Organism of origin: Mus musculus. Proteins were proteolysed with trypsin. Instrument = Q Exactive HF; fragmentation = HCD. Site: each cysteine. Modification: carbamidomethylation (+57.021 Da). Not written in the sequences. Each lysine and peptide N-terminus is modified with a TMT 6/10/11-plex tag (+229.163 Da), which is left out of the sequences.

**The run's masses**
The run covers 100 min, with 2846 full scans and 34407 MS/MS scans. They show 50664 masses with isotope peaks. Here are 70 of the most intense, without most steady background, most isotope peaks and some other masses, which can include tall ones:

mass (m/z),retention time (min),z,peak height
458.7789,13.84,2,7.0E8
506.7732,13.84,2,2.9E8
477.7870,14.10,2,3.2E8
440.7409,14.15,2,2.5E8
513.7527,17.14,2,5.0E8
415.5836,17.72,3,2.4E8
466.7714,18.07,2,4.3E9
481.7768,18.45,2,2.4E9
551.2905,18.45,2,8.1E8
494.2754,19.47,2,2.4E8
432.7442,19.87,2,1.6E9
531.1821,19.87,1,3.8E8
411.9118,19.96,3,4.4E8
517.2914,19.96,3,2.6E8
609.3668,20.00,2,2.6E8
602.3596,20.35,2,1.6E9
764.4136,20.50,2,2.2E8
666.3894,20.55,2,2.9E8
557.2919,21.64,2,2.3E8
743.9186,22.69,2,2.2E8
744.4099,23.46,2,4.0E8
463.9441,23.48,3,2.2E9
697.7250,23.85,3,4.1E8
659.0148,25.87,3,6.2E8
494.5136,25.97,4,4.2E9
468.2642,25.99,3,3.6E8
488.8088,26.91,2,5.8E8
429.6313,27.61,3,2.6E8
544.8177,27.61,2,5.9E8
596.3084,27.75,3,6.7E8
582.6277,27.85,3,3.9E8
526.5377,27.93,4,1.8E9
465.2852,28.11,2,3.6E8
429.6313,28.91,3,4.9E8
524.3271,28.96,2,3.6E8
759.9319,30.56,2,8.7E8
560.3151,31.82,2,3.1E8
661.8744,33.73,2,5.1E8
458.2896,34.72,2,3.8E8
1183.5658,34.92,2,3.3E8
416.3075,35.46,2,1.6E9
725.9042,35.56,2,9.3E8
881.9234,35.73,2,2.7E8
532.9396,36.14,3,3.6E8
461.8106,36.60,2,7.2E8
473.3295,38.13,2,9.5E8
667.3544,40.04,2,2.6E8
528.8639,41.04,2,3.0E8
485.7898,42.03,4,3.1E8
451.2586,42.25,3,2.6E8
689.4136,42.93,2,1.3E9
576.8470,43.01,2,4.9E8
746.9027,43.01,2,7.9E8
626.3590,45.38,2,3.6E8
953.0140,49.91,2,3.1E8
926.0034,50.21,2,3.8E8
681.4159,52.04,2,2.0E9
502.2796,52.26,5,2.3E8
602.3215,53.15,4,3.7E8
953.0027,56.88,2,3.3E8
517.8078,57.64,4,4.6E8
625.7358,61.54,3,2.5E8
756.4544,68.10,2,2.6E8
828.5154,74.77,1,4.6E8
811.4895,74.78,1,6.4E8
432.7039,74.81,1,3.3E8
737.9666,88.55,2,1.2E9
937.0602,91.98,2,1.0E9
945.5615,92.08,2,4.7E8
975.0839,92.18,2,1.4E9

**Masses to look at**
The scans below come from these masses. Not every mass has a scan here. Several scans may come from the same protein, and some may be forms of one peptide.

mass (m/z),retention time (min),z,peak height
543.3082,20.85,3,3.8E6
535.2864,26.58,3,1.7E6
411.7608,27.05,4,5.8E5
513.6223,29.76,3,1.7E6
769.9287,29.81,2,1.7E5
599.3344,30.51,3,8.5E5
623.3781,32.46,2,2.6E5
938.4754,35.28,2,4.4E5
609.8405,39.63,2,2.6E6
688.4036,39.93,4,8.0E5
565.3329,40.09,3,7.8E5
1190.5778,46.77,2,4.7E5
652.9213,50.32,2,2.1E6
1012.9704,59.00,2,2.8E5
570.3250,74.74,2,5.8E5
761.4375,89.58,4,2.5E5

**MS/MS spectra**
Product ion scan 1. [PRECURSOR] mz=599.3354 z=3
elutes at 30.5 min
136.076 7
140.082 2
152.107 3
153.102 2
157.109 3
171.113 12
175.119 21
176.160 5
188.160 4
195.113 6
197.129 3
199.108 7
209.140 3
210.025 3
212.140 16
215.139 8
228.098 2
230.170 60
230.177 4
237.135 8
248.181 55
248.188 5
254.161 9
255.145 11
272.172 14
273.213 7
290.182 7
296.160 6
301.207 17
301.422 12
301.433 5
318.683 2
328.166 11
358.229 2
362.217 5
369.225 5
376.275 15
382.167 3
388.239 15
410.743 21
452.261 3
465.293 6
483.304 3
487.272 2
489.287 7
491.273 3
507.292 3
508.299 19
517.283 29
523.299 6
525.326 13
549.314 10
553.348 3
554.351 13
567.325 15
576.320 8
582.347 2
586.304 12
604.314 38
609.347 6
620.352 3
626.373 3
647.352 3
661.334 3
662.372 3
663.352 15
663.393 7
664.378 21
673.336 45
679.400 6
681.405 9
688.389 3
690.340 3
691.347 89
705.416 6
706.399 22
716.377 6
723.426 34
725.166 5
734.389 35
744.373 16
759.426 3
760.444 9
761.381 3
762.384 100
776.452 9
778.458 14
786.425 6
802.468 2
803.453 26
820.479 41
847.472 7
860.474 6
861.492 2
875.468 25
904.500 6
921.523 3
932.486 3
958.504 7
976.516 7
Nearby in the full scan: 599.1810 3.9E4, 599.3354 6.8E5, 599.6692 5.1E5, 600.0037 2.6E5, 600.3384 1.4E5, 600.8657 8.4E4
ID: ASESSALTPPTPRPR
Estimated confidence: firm, 99%
Protein: MICAL-like protein 1 (Micall1, Q8BGT6)
Matched peaks: 157.109 = y_1-H2O+; 171.113 = int. TP-CO; 175.119 = y_1+; 195.113 = int. PP; 197.129 = int. LT-H2O; 199.108 = int. TP; 215.139 = int. LT; 230.170 = cleaved tag; 254.161 = y_2-H2O+; 255.145 = y_2-NH3+; 272.172 = y_2+; 273.213 = a_1+; 296.160 = int. TPP; 301.207 = b_1+; 362.217 = y_6++; 388.239 = b_2+; 410.743 = y_7++; 452.261 = y_8-H2O++; 489.287 = a_3+; 508.299 = y_4-NH3+; 517.283 = b_3+; 525.326 = y_4+; 549.314 = int. PPTPR; 576.320 = a_4+; 586.304 = b_4-H2O+; 604.314 = b_4+; 609.347 = y_5-NH3+; 626.373 = y_5+; 663.352 = a_5+; 673.336 = b_5-H2O+; 691.347 = b_5+; 705.416 = y_6-H2O+; 706.399 = y_6-NH3+; 723.426 = y_6+; 734.389 = a_6+; 744.373 = b_6-H2O+; 762.384 = b_6+; 802.468 = y_7-H2O+; 803.453 = y_7-NH3+; 820.479 = y_7+; 847.472 = a_7+; 875.468 = b_7+; 904.500 = y_8-NH3+; 921.523 = y_8+; 958.504 = b_8-H2O+; 976.516 = b_8+

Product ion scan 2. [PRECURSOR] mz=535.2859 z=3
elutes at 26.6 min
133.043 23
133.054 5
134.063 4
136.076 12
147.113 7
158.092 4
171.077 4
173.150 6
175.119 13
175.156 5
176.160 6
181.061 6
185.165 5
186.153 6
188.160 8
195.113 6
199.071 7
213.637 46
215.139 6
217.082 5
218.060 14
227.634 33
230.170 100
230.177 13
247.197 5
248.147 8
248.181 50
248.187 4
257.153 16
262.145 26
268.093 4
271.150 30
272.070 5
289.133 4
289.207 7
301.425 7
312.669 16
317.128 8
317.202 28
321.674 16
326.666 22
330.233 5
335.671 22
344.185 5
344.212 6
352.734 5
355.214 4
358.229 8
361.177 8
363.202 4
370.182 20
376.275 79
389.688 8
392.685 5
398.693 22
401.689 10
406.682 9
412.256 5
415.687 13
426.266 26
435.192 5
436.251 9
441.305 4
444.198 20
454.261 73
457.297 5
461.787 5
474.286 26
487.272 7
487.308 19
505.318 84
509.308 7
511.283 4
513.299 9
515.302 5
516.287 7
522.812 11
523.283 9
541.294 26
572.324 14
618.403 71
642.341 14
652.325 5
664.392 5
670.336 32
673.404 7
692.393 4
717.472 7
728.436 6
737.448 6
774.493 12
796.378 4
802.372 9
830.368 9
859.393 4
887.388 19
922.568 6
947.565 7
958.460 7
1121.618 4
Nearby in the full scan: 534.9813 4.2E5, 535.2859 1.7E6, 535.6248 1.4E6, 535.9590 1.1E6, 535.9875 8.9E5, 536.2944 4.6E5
ID: SHSECGVLEK
Estimated confidence: good, 90%
Protein: Probable ATP-dependent RNA helicase DDX20 (Ddx20, Q9JJY4)
Matched peaks: 133.043 = imm C(cam); 199.071 = int. SE-H2O; 217.082 = int. SE; 218.060 = int. CG; 227.634 = b_2++; 230.170 = cleaved tag; 262.145 = b_3-H2O++; 271.150 = b_3++; 289.207 = a_1+; 317.128 = int. CGV; 317.202 = b_1+; 326.666 = b_4-H2O++; 335.671 = b_4++; 376.275 = y_1+; 406.682 = b_5-H2O++; 415.687 = b_5++; 426.266 = a_2+; 435.192 = b_6-H2O++; 436.251 = b_2-H2O+; 444.198 = b_6++; 454.261 = b_2+; 487.308 = y_2-H2O+; 505.318 = y_2+; 513.299 = a_3+; 523.283 = b_3-H2O+; 541.294 = b_3+; 618.403 = y_3+; 642.341 = a_4+; 652.325 = b_4-H2O+; 670.336 = b_4+; 717.472 = y_4+; 774.493 = y_5+; 802.372 = a_5+; 830.368 = b_5+; 859.393 = a_6+; 887.388 = b_6+

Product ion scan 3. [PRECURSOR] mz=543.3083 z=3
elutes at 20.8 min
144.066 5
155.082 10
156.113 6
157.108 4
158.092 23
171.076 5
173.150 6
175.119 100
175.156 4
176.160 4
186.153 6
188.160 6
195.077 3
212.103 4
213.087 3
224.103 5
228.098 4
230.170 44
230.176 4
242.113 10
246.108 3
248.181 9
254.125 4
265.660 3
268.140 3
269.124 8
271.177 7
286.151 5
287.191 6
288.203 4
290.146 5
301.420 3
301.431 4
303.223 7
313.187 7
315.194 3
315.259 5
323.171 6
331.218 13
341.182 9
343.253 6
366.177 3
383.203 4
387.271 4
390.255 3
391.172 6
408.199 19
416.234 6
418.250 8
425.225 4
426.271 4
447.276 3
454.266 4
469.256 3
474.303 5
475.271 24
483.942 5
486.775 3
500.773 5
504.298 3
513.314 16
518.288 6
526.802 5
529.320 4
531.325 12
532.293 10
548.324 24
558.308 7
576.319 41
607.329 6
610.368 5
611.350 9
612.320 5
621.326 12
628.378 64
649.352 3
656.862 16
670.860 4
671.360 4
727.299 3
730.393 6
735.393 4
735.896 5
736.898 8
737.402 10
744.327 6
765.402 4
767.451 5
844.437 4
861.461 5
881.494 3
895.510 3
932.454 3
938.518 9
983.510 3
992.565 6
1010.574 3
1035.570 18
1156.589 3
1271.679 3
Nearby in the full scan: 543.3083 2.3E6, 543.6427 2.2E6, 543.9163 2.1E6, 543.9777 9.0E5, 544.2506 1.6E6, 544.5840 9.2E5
ID: TSGTPGNRPGSVIR
Estimated confidence: firm, 99%
Protein: C-Jun-amino-terminal kinase-interacting protein 4 (Spag9, Q58A65)
Matched peaks: 155.082 = int. PG; 157.108 = y_1-H2O+; 158.092 = y_1-NH3+; 175.119 = y_1+; 224.103 = int. PGS-H2O; 228.098 = int. SGT-H2O; 230.170 = cleaved tag; 242.113 = int. PGS; 246.108 = int. SGT; 269.124 = int. PGN; 271.177 = y_2-NH3+; 288.203 = y_2+; 303.223 = a_1+; 331.218 = b_1+; 341.182 = int. PGSV; 387.271 = y_3+; 390.255 = a_2+; 418.250 = b_2+; 425.225 = int. PGNR; 447.276 = a_3+; 454.266 = int. PGSVI; 474.303 = y_4+; 475.271 = b_3+; 500.773 = b_8++; 513.314 = y_5-H2O+; 518.288 = y_10-NH3++; 526.802 = y_10++; 531.325 = y_5+; 548.324 = a_4+; 558.308 = b_4-H2O+; 576.319 = b_4+; 610.368 = y_6-H2O+; 611.350 = y_6-NH3+; 612.320 = b_11-H2O++; 621.326 = b_11++; 628.378 = y_6+; 649.352 = y_13++; 670.860 = b_12++; 671.360 = b_12++ isotope; 730.393 = b_6+; 767.451 = y_7-NH3+; 844.437 = b_7+; 881.494 = y_8-NH3+; 938.518 = y_9-NH3+; 983.510 = b_8-NH3+; 1035.570 = y_10-NH3+

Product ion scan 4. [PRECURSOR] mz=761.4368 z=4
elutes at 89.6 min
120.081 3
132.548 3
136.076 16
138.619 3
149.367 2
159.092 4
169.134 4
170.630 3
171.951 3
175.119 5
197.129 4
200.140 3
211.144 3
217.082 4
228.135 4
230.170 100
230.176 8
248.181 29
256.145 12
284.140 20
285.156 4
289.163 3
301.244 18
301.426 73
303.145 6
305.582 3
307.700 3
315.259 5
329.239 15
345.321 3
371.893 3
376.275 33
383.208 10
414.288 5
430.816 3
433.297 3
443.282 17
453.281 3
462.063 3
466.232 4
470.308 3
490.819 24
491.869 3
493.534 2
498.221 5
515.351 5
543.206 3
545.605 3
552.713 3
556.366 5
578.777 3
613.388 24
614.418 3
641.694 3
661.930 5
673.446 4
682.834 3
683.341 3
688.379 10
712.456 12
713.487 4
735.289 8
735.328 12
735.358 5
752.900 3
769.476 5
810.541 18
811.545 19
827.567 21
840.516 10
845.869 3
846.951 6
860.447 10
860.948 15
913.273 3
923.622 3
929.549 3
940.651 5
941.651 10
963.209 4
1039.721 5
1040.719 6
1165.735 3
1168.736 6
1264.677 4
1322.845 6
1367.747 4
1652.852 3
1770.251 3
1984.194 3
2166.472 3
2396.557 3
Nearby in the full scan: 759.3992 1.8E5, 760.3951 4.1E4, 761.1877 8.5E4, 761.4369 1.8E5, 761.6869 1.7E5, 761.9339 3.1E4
ID: VNLGVGAYRTDESQPWVLPVVRK isolated at M+1
Estimated confidence: fair, 80%
Close rivals: VNLGVGAYRTDESQ[Deamidated]PWVLPVVRK, speculative, 15%
Protein: Aspartate aminotransferase, cytoplasmic (Got1, P05201)
Matched peaks for the first candidate: 136.076 = imm Y; 159.092 = imm W; 228.135 = int. VGA; 230.170 = cleaved tag; 285.156 = int. NLG; 301.244 = a_1+; 329.239 = b_1+; 376.275 = y_1+; 383.208 = int. PWV; 414.288 = y_5++; 443.282 = b_2+; 515.351 = y_2-NH3+; 556.366 = b_3+; 613.388 = b_4+; 614.418 = y_3-NH3+; 661.930 = y_9++; 688.379 = b_11++; 712.456 = b_5+; 713.487 = y_4-NH3+; 752.900 = b_12++; 769.476 = b_6+; 810.541 = y_5-NH3+; 811.545 = y_5-NH3+ isotope; 827.567 = y_5+; 840.516 = b_7+; 860.447 = b_14++; 860.948 = b_14++ isotope; 923.622 = y_6-NH3+; 940.651 = y_6+; 941.651 = y_6+ isotope; 1039.721 = y_7+; 1040.719 = y_7+ isotope; 1322.845 = y_9+

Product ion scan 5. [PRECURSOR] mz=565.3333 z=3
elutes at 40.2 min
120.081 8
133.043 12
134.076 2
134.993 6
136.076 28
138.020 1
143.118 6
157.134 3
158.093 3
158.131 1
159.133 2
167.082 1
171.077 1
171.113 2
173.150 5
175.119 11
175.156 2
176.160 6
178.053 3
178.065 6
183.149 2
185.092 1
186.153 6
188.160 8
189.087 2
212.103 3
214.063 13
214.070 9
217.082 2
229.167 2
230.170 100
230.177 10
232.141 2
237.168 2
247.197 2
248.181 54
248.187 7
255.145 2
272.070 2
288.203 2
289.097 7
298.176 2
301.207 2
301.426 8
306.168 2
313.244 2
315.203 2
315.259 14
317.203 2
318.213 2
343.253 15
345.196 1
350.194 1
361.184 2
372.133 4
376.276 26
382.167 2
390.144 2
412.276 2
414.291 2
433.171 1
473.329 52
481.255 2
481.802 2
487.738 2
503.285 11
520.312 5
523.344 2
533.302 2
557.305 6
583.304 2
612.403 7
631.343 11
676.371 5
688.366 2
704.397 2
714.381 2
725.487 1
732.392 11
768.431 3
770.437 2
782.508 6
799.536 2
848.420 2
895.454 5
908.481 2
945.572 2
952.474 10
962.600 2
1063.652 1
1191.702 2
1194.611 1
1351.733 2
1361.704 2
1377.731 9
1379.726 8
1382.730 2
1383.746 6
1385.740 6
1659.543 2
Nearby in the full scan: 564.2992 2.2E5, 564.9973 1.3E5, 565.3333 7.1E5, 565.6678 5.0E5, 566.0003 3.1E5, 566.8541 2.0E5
ID: ICQTYGLRPK
Estimated confidence: firm, 99%
Protein: Alpha-actinin-3 (Actn3, O88990)
Matched peaks: 133.043 = imm C(cam); 136.076 = imm Y; 230.170 = cleaved tag; 237.168 = y_2++; 315.259 = a_1+; 343.253 = b_1+; 372.133 = int. CQT-H2O; 376.276 = y_1+; 390.144 = int. CQT; 473.329 = y_2+; 481.802 = y_6++; 503.285 = b_2+; 612.403 = y_3-NH3+; 631.343 = b_3+; 676.371 = y_9++; 704.397 = a_4+; 714.381 = b_4-H2O+; 725.487 = y_4-NH3+; 732.392 = b_4+; 782.508 = y_5-NH3+; 799.536 = y_5+; 895.454 = b_5+; 945.572 = y_6-NH3+; 952.474 = b_6+; 962.600 = y_6+; 1063.652 = y_7+; 1191.702 = y_8+; 1351.733 = y_9+

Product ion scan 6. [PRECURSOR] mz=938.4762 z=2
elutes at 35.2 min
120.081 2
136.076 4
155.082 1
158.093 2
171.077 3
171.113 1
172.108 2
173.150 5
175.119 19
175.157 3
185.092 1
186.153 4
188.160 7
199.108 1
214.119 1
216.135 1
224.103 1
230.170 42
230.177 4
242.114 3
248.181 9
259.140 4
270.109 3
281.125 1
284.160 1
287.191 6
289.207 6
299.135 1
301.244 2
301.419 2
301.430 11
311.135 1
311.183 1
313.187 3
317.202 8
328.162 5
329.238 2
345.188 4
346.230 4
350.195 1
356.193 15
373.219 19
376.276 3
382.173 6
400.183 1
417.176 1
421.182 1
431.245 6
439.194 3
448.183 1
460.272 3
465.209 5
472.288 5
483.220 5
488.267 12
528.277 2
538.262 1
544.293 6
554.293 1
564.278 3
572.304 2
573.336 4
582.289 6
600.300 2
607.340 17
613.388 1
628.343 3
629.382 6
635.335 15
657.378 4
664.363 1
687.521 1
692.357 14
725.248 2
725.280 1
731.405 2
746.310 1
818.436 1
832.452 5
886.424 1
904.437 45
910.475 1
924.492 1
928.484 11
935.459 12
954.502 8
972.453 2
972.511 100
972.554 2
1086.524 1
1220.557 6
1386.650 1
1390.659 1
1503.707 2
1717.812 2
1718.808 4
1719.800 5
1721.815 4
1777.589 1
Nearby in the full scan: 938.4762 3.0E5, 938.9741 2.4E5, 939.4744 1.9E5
ID: SGGGFGPDPGSGTTVPTR
Estimated confidence: firm, 99%
Protein: Sentrin-specific protease 3 (Senp3, Q9EP97)
Matched peaks: 120.081 = imm F; 155.082 = int. GP; 158.093 = y_1-NH3+; 171.113 = int. PT-CO; 175.119 = y_1+; 199.108 = int. PT; 224.103 = int. PGS-H2O; 230.170 = cleaved tag; 242.114 = int. PGS; 259.140 = y_2-NH3+; 270.109 = int. GPD; 289.207 = a_1+; 299.135 = int. PGSG; 317.202 = b_1+; 346.230 = a_2+; 356.193 = y_3-NH3+; 373.219 = y_3+; 400.183 = int. PGSGT; 417.176 = int. FGPD; 431.245 = b_3+; 460.272 = a_4+; 472.288 = y_4+; 488.267 = b_4+; 573.336 = y_5+; 607.340 = a_5+; 635.335 = b_5+; 664.363 = a_6+; 692.357 = b_6+; 731.405 = y_7+; 818.436 = y_8+; 886.424 = b_8-H2O+; 904.437 = b_8+; 954.502 = y_10-H2O+; 972.511 = y_10+; 1386.650 = b_14-H2O+

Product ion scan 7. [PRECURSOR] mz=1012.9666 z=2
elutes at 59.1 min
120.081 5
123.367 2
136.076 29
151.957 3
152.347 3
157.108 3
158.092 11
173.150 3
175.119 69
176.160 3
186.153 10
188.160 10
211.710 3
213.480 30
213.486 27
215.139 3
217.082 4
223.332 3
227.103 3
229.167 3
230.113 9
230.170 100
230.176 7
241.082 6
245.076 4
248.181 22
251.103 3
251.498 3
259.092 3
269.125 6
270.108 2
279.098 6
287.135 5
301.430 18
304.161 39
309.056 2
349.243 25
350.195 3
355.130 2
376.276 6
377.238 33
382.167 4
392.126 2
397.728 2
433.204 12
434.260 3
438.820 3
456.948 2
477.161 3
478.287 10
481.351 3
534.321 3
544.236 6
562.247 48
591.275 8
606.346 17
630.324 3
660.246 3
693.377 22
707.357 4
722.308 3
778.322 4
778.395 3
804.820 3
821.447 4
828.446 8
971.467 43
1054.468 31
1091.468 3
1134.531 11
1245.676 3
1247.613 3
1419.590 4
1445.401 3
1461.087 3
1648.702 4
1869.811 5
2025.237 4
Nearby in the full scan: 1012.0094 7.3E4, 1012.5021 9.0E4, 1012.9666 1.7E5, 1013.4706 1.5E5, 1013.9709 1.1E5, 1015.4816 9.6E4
ID: FTQSYDYLTDEEER
Estimated confidence: firm, 99%
Protein: RUN domain-containing protein 3A (Rundc3a, O08576)
Matched peaks: 120.081 = imm F; 136.076 = imm Y; 157.108 = y_1-H2O+; 158.092 = y_1-NH3+; 175.119 = y_1+; 215.139 = int. LT; 217.082 = int. TD; 230.113 = int. TQ; 230.170 = cleaved tag; 241.082 = int. EE-H2O; 245.076 = int. DE; 251.103 = int. SY; 259.092 = int. EE; 279.098 = int. YD; 287.135 = y_2-NH3+; 304.161 = y_2+; 349.243 = a_1+; 377.238 = b_1+; 433.204 = y_3+; 478.287 = b_2+; 544.236 = y_4-H2O+; 562.247 = y_4+; 606.346 = b_3+; 660.246 = y_5-NH3+; 693.377 = b_4+; 778.322 = y_6+; 971.467 = b_6+; 1054.468 = y_8+; 1134.531 = b_7+; 1247.613 = b_8+; 1419.590 = y_11+; 1648.702 = y_13+

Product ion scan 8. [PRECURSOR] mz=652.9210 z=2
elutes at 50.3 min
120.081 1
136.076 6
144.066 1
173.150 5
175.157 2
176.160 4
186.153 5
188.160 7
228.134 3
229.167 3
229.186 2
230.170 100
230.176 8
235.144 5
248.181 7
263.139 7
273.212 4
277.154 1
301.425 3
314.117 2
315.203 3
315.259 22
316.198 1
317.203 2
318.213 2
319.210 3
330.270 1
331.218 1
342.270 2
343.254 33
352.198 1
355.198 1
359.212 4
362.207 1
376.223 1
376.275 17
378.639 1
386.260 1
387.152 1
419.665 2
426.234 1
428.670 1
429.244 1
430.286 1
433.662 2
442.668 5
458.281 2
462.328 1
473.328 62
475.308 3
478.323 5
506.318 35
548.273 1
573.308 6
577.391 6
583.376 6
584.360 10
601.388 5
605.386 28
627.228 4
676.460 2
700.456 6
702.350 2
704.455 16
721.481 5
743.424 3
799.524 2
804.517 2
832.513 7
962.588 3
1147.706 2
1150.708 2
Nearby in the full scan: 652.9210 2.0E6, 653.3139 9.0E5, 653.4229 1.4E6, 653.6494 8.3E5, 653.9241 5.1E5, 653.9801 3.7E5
ID: IYVVQPK
Estimated confidence: firm, 99%
Protein: C-Jun-amino-terminal kinase-interacting protein 4 (Spag9, Q58A65)
Matched peaks: 136.076 = imm Y; 228.134 = int. VQ; 230.170 = cleaved tag; 235.144 = int. YV-CO; 263.139 = int. YV; 315.259 = a_1+; 343.254 = b_1+; 362.207 = int. YVV; 376.275 = y_1+; 473.328 = y_2+; 478.323 = a_2+; 506.318 = b_2+; 577.391 = a_3+; 583.376 = y_3-H2O+; 584.360 = y_3-NH3+; 601.388 = y_3+; 605.386 = b_3+; 676.460 = a_4+; 700.456 = y_4+; 704.455 = b_4+; 799.524 = y_5+; 804.517 = a_5+; 832.513 = b_5+; 962.588 = y_6+

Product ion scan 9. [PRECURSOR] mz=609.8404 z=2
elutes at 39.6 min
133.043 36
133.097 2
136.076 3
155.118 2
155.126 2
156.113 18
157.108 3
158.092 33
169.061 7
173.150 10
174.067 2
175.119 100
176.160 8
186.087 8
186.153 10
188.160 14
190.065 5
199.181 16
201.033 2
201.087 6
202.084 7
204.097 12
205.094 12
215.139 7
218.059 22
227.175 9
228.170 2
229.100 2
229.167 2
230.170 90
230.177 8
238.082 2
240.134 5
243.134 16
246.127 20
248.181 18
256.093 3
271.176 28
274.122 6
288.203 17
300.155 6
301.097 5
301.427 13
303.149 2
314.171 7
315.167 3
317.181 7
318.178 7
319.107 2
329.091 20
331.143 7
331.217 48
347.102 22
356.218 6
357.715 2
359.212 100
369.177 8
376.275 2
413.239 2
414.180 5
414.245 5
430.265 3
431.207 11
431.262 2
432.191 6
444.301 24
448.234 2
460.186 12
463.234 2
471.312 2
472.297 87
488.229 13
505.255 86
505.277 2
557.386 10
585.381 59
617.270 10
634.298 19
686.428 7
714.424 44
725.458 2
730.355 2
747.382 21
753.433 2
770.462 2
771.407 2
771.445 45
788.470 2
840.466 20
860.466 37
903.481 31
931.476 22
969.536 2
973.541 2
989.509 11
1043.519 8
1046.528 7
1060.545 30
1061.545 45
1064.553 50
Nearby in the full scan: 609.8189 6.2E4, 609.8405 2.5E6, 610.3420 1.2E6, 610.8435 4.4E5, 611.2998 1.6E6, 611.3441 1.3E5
ID: EIIEGCIR
Estimated confidence: firm, 99%
Protein: Serine/threonine-protein kinase WNK3 (Wnk3, Q80XP9) (or a close relative)
Matched peaks: 133.043 = imm C(cam); 157.108 = y_1-H2O+; 158.092 = y_1-NH3+; 175.119 = y_1+; 190.065 = int. GC-CO; 199.181 = int. II-CO; 215.139 = int. IE-CO; 218.059 = int. GC; 227.175 = int. II; 230.170 = cleaved tag; 243.134 = int. IE; 246.127 = int. CI-CO; 271.176 = y_2-NH3+; 274.122 = int. CI; 288.203 = y_2+; 300.155 = int. IEG; 329.091 = int. EGC-H2O; 331.143 = int. GCI; 331.217 = a_1+; 347.102 = int. EGC; 356.218 = int. IIE; 359.212 = b_1+; 413.239 = int. IIEG; 431.207 = y_3-NH3+; 444.301 = a_2+; 448.234 = y_3+; 460.186 = int. IEGC; 472.297 = b_2+; 488.229 = y_4-NH3+; 505.255 = y_4+; 557.386 = a_3+; 585.381 = b_3+; 617.270 = y_5-NH3+; 634.298 = y_5+; 686.428 = a_4+; 714.424 = b_4+; 730.355 = y_6-NH3+; 747.382 = y_6+; 753.433 = b_5-H2O+; 771.445 = b_5+; 860.466 = y_7+; 903.481 = a_6+; 931.476 = b_6+

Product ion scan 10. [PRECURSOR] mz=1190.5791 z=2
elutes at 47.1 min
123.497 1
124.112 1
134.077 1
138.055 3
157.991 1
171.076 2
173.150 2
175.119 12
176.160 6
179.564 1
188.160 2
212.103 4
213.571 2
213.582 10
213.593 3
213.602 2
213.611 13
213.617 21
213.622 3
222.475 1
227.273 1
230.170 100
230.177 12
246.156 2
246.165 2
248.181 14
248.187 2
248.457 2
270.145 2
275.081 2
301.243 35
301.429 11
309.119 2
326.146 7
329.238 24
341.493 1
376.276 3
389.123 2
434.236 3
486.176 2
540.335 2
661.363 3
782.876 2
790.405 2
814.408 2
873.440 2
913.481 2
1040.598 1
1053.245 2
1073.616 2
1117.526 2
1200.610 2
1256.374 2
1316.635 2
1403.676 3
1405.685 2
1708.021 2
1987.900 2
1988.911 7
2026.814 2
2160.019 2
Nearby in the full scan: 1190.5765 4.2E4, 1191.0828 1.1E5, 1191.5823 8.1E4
ID: VPNNCVSSIENM[Oxidation]ENISTAR
Estimated confidence: firm, 99%
Protein: RUN domain-containing protein 3A (Rundc3a, O08576)
Matched peaks: 175.119 = y_1+; 230.170 = cleaved tag; 246.156 = y_2+; 301.243 = a_1+; 326.146 = int. PNN; 329.238 = b_1+; 389.123 = int. NNC; 434.236 = y_4+; 486.176 = int. PNNC; 540.335 = b_3+; 661.363 = y_6+; 790.405 = y_7+; 814.408 = b_5+; 873.440 = y_8-CH4SO+; 913.481 = b_6+; 1403.676 = y_13-CH4SO+

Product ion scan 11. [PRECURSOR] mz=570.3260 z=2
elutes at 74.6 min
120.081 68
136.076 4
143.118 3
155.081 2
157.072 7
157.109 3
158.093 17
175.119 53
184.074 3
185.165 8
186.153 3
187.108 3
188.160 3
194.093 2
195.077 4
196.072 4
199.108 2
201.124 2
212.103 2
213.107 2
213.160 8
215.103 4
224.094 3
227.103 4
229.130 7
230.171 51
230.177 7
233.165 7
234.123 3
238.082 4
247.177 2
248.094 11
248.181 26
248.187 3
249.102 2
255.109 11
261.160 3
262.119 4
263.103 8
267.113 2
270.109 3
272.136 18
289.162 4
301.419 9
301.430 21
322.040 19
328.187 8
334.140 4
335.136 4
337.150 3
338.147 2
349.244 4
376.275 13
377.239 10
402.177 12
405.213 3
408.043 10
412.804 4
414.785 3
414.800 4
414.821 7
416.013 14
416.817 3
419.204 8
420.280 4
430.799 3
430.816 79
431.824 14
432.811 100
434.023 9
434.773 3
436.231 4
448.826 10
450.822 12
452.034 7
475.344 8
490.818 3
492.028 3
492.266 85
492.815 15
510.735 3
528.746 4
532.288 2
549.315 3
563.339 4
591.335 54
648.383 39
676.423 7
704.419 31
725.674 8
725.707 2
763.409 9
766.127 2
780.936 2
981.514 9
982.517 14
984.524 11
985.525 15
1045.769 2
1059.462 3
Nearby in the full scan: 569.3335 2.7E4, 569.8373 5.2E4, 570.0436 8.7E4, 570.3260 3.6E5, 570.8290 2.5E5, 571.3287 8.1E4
ID: FDVLFNR
Estimated confidence: firm, 99%
Protein: CWF19-like protein 1 (Cwf19l1, Q8CI33)
Matched peaks: 120.081 = imm F; 157.109 = y_1-H2O+; 158.093 = y_1-NH3+; 175.119 = y_1+; 230.171 = cleaved tag; 272.136 = y_2-NH3+; 289.162 = y_2+; 328.187 = int. DVL; 349.244 = a_1+; 377.239 = b_1+; 419.204 = y_3-NH3+; 436.231 = y_3+; 492.266 = b_2+; 532.288 = y_4-NH3+; 549.315 = y_4+; 563.339 = a_3+; 591.335 = b_3+; 648.383 = y_5+; 676.423 = a_4+; 704.419 = b_4+; 763.409 = y_6+

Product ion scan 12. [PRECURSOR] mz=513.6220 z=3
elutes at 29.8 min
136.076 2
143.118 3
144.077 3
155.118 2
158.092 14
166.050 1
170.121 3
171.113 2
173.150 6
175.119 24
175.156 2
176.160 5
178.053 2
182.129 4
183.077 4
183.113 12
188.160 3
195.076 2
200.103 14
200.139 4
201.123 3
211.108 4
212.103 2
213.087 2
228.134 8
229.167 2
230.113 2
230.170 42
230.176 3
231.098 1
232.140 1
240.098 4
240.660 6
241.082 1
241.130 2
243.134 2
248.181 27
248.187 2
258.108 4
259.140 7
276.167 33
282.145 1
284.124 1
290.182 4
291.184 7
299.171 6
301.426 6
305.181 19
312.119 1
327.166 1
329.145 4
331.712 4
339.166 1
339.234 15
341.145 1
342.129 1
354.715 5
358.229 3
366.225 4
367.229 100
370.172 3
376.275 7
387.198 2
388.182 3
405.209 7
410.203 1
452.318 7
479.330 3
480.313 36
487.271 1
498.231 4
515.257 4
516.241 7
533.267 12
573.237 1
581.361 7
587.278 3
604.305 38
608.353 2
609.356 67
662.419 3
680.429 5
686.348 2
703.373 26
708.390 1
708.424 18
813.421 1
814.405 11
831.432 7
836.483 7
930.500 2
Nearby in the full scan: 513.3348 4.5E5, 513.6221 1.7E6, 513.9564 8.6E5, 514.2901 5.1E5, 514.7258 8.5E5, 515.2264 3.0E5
ID: HIEVQVAQETR
Estimated confidence: firm, 99%
Protein: C-Jun-amino-terminal kinase-interacting protein 4 (Spag9, Q58A65)
Matched peaks: 143.118 = int. VA-CO; 158.092 = y_1-NH3+; 171.113 = int. VA; 175.119 = y_1+; 200.103 = int. AQ; 200.139 = int. VQ-CO; 213.087 = int. ET-H2O; 228.134 = int. VQ; 230.113 = int. QE-CO; 230.170 = cleaved tag; 231.098 = int. ET; 240.098 = int. QE-H2O; 240.660 = b_2++; 243.134 = int. IE; 258.108 = int. QE; 259.140 = y_2-NH3+; 276.167 = y_2+; 299.171 = int. QVA; 305.181 = b_3++; 329.145 = int. AQE; 339.234 = a_1+; 354.715 = b_4++; 367.229 = b_1+; 387.198 = y_3-H2O+; 388.182 = y_3-NH3+; 405.209 = y_3+; 452.318 = a_2+; 480.313 = b_2+; 515.257 = y_4-H2O+; 516.241 = y_4-NH3+; 533.267 = y_4+; 581.361 = a_3+; 587.278 = y_5-NH3+; 604.305 = y_5+; 609.356 = b_3+; 680.429 = a_4+; 686.348 = y_6-NH3+; 703.373 = y_6+; 708.424 = b_4+; 813.421 = y_7-H2O+; 814.405 = y_7-NH3+; 831.432 = y_7+; 836.483 = b_5+; 930.500 = y_8+

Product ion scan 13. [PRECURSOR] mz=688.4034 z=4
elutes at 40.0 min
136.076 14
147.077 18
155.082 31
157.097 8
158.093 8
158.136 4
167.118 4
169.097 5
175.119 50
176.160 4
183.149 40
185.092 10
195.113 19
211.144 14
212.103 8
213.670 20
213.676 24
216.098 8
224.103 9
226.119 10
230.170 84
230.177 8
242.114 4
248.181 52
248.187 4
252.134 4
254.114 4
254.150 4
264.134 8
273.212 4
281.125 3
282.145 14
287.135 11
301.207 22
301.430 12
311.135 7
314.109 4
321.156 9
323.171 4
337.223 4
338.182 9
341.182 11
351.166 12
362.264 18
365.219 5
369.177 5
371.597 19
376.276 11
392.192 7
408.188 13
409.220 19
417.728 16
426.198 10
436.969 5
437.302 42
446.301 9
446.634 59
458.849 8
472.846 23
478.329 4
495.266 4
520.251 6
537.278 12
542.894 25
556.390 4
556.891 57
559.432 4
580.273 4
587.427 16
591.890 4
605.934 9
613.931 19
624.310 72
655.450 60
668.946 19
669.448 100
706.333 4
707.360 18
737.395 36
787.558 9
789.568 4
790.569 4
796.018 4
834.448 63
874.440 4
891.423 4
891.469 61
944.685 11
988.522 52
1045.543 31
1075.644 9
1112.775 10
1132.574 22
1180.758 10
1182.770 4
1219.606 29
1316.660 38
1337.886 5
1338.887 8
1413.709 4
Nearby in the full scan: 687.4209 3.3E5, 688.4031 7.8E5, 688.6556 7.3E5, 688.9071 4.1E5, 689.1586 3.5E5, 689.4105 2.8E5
ID: KKPAPQPPSSGPGPLSQAYR
Estimated confidence: firm, 99%
Protein: MICAL-like protein 1 (Micall1, Q8BGT6)
Matched peaks: 136.076 = imm Y; 155.082 = int. GP; 157.097 = int. PS-CO; 158.093 = y_1-NH3+; 167.118 = int. PP-CO; 169.097 = int. PA; 175.119 = y_1+; 183.149 = int. PL-CO; 185.092 = int. PS; 195.113 = int. PP; 211.144 = int. PL; 212.103 = int. GPG; 216.098 = int. SQ; 224.103 = int. SGP-H2O; 226.119 = int. PQ; 230.170 = cleaved tag; 242.114 = int. SGP; 252.134 = int. PGP; 264.134 = int. PPS-H2O; 282.145 = int. PPS; 287.135 = int. SQA; 321.156 = y_2-NH3+; 323.171 = int. PQP; 338.182 = y_2+; 365.219 = int. PGPL; 369.177 = int. PPSS; 371.597 = b_4+++; 392.192 = y_3-NH3+; 409.220 = y_3+; 417.728 = y_7++; 426.198 = int. PPSSG; 446.634 = b_6+++; 472.846 = b_2++; 520.251 = y_4-NH3+; 537.278 = y_4+; 556.891 = b_4++; 559.432 = a_1+; 587.427 = b_1+; 624.310 = y_5+; 669.448 = b_6++; 707.360 = y_14++; 737.395 = y_6+; 834.448 = y_7+; 874.440 = y_8-NH3+; 891.469 = y_8+; 944.685 = b_2+; 988.522 = y_9+; 1045.543 = y_10+; 1112.775 = b_4+; 1132.574 = y_11+; 1219.606 = y_12+; 1316.660 = y_13+; 1337.886 = b_6+; 1338.887 = b_6+ isotope; 1413.709 = y_14+

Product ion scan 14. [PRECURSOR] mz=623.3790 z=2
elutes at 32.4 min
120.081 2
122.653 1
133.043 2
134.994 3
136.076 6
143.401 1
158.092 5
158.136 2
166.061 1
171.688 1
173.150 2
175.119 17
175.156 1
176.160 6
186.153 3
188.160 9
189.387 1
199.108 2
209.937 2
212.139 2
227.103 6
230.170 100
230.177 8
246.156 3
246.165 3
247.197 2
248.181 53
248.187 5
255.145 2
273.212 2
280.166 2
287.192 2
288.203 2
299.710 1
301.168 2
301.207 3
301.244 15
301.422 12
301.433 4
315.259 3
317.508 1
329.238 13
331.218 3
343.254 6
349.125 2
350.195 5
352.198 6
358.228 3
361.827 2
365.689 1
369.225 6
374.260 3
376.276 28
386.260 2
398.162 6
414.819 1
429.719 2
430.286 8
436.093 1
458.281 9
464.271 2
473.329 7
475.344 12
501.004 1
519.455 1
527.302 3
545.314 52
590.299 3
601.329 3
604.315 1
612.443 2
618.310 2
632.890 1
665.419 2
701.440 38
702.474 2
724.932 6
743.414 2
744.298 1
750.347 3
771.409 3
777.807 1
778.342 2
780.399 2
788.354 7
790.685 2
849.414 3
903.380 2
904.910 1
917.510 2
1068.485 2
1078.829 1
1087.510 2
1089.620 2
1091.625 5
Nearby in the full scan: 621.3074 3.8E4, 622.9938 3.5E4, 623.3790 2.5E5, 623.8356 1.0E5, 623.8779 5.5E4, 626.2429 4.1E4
ID: VTDPEVK
Estimated confidence: good, 85%
Protein: Serine/threonine-protein kinase WNK3 (Wnk3, Q80XP9)
Matched peaks: 230.170 = cleaved tag; 301.244 = a_1+; 329.238 = b_1+; 376.276 = y_1+; 430.286 = b_2+; 475.344 = y_2+; 527.302 = b_3-H2O+; 545.314 = b_3+; 701.440 = y_4+; 743.414 = a_5+; 771.409 = b_5+; 917.510 = y_6+

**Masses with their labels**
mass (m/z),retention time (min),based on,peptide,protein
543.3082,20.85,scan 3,TSGTPGNRPGSVIR,Spag9
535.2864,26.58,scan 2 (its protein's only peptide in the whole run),SHSECGVLEK,Ddx20 (rests on one peptide)
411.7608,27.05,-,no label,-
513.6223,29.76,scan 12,HIEVQVAQETR,Spag9
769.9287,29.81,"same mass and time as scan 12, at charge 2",HIEVQVAQETR,Spag9
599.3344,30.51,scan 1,ASESSALTPPTPRPR,Micall1
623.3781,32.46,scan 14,VTDPEVK,Wnk3
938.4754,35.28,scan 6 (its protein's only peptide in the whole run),SGGGFGPDPGSGTTVPTR,Senp3 (rests on one peptide)
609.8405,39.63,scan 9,EIIEGCIR,Wnk3 (or a close relative)
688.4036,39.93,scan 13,KKPAPQPPSSGPGPLSQAYR,Micall1
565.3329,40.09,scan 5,ICQTYGLRPK,Actn3
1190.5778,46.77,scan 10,VPNNCVSSIENM[Oxidation]ENISTAR,Rundc3a
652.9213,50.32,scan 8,IYVVQPK,Spag9
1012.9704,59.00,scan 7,FTQSYDYLTDEEER,Rundc3a
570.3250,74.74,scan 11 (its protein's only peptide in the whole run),FDVLFNR,Cwf19l1 (rests on one peptide)
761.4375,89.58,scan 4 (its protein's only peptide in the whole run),VNLGVGAYRTDESQPWVLPVVRK isolated at M+1 (uncertain),Got1 (rests on one peptide)

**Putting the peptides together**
- Scans 1 and 13: 2 peptides of MICAL-like protein 1 (Micall1, Q8BGT6). These scans cover residues 304-318 and 377-396 of its 870 residues.
- Scans 3, 8 and 12: 3 peptides of C-Jun-amino-terminal kinase-interacting protein 4 (Spag9, Q58A65). These scans cover residues 316-326, 1068-1074 and 1178-1191 of its 1321 residues.
- Scans 7 and 10: 2 peptides of RUN domain-containing protein 3A (Rundc3a, O08576). These scans cover residues 104-122 and 207-220 of its 446 residues.
- Scans 9 and 14: 2 peptides of Serine/threonine-protein kinase WNK3 (Wnk3, Q80XP9). These scans cover residues 372-386 of its 1757 residues. 1 of the peptides could also come from a close relative.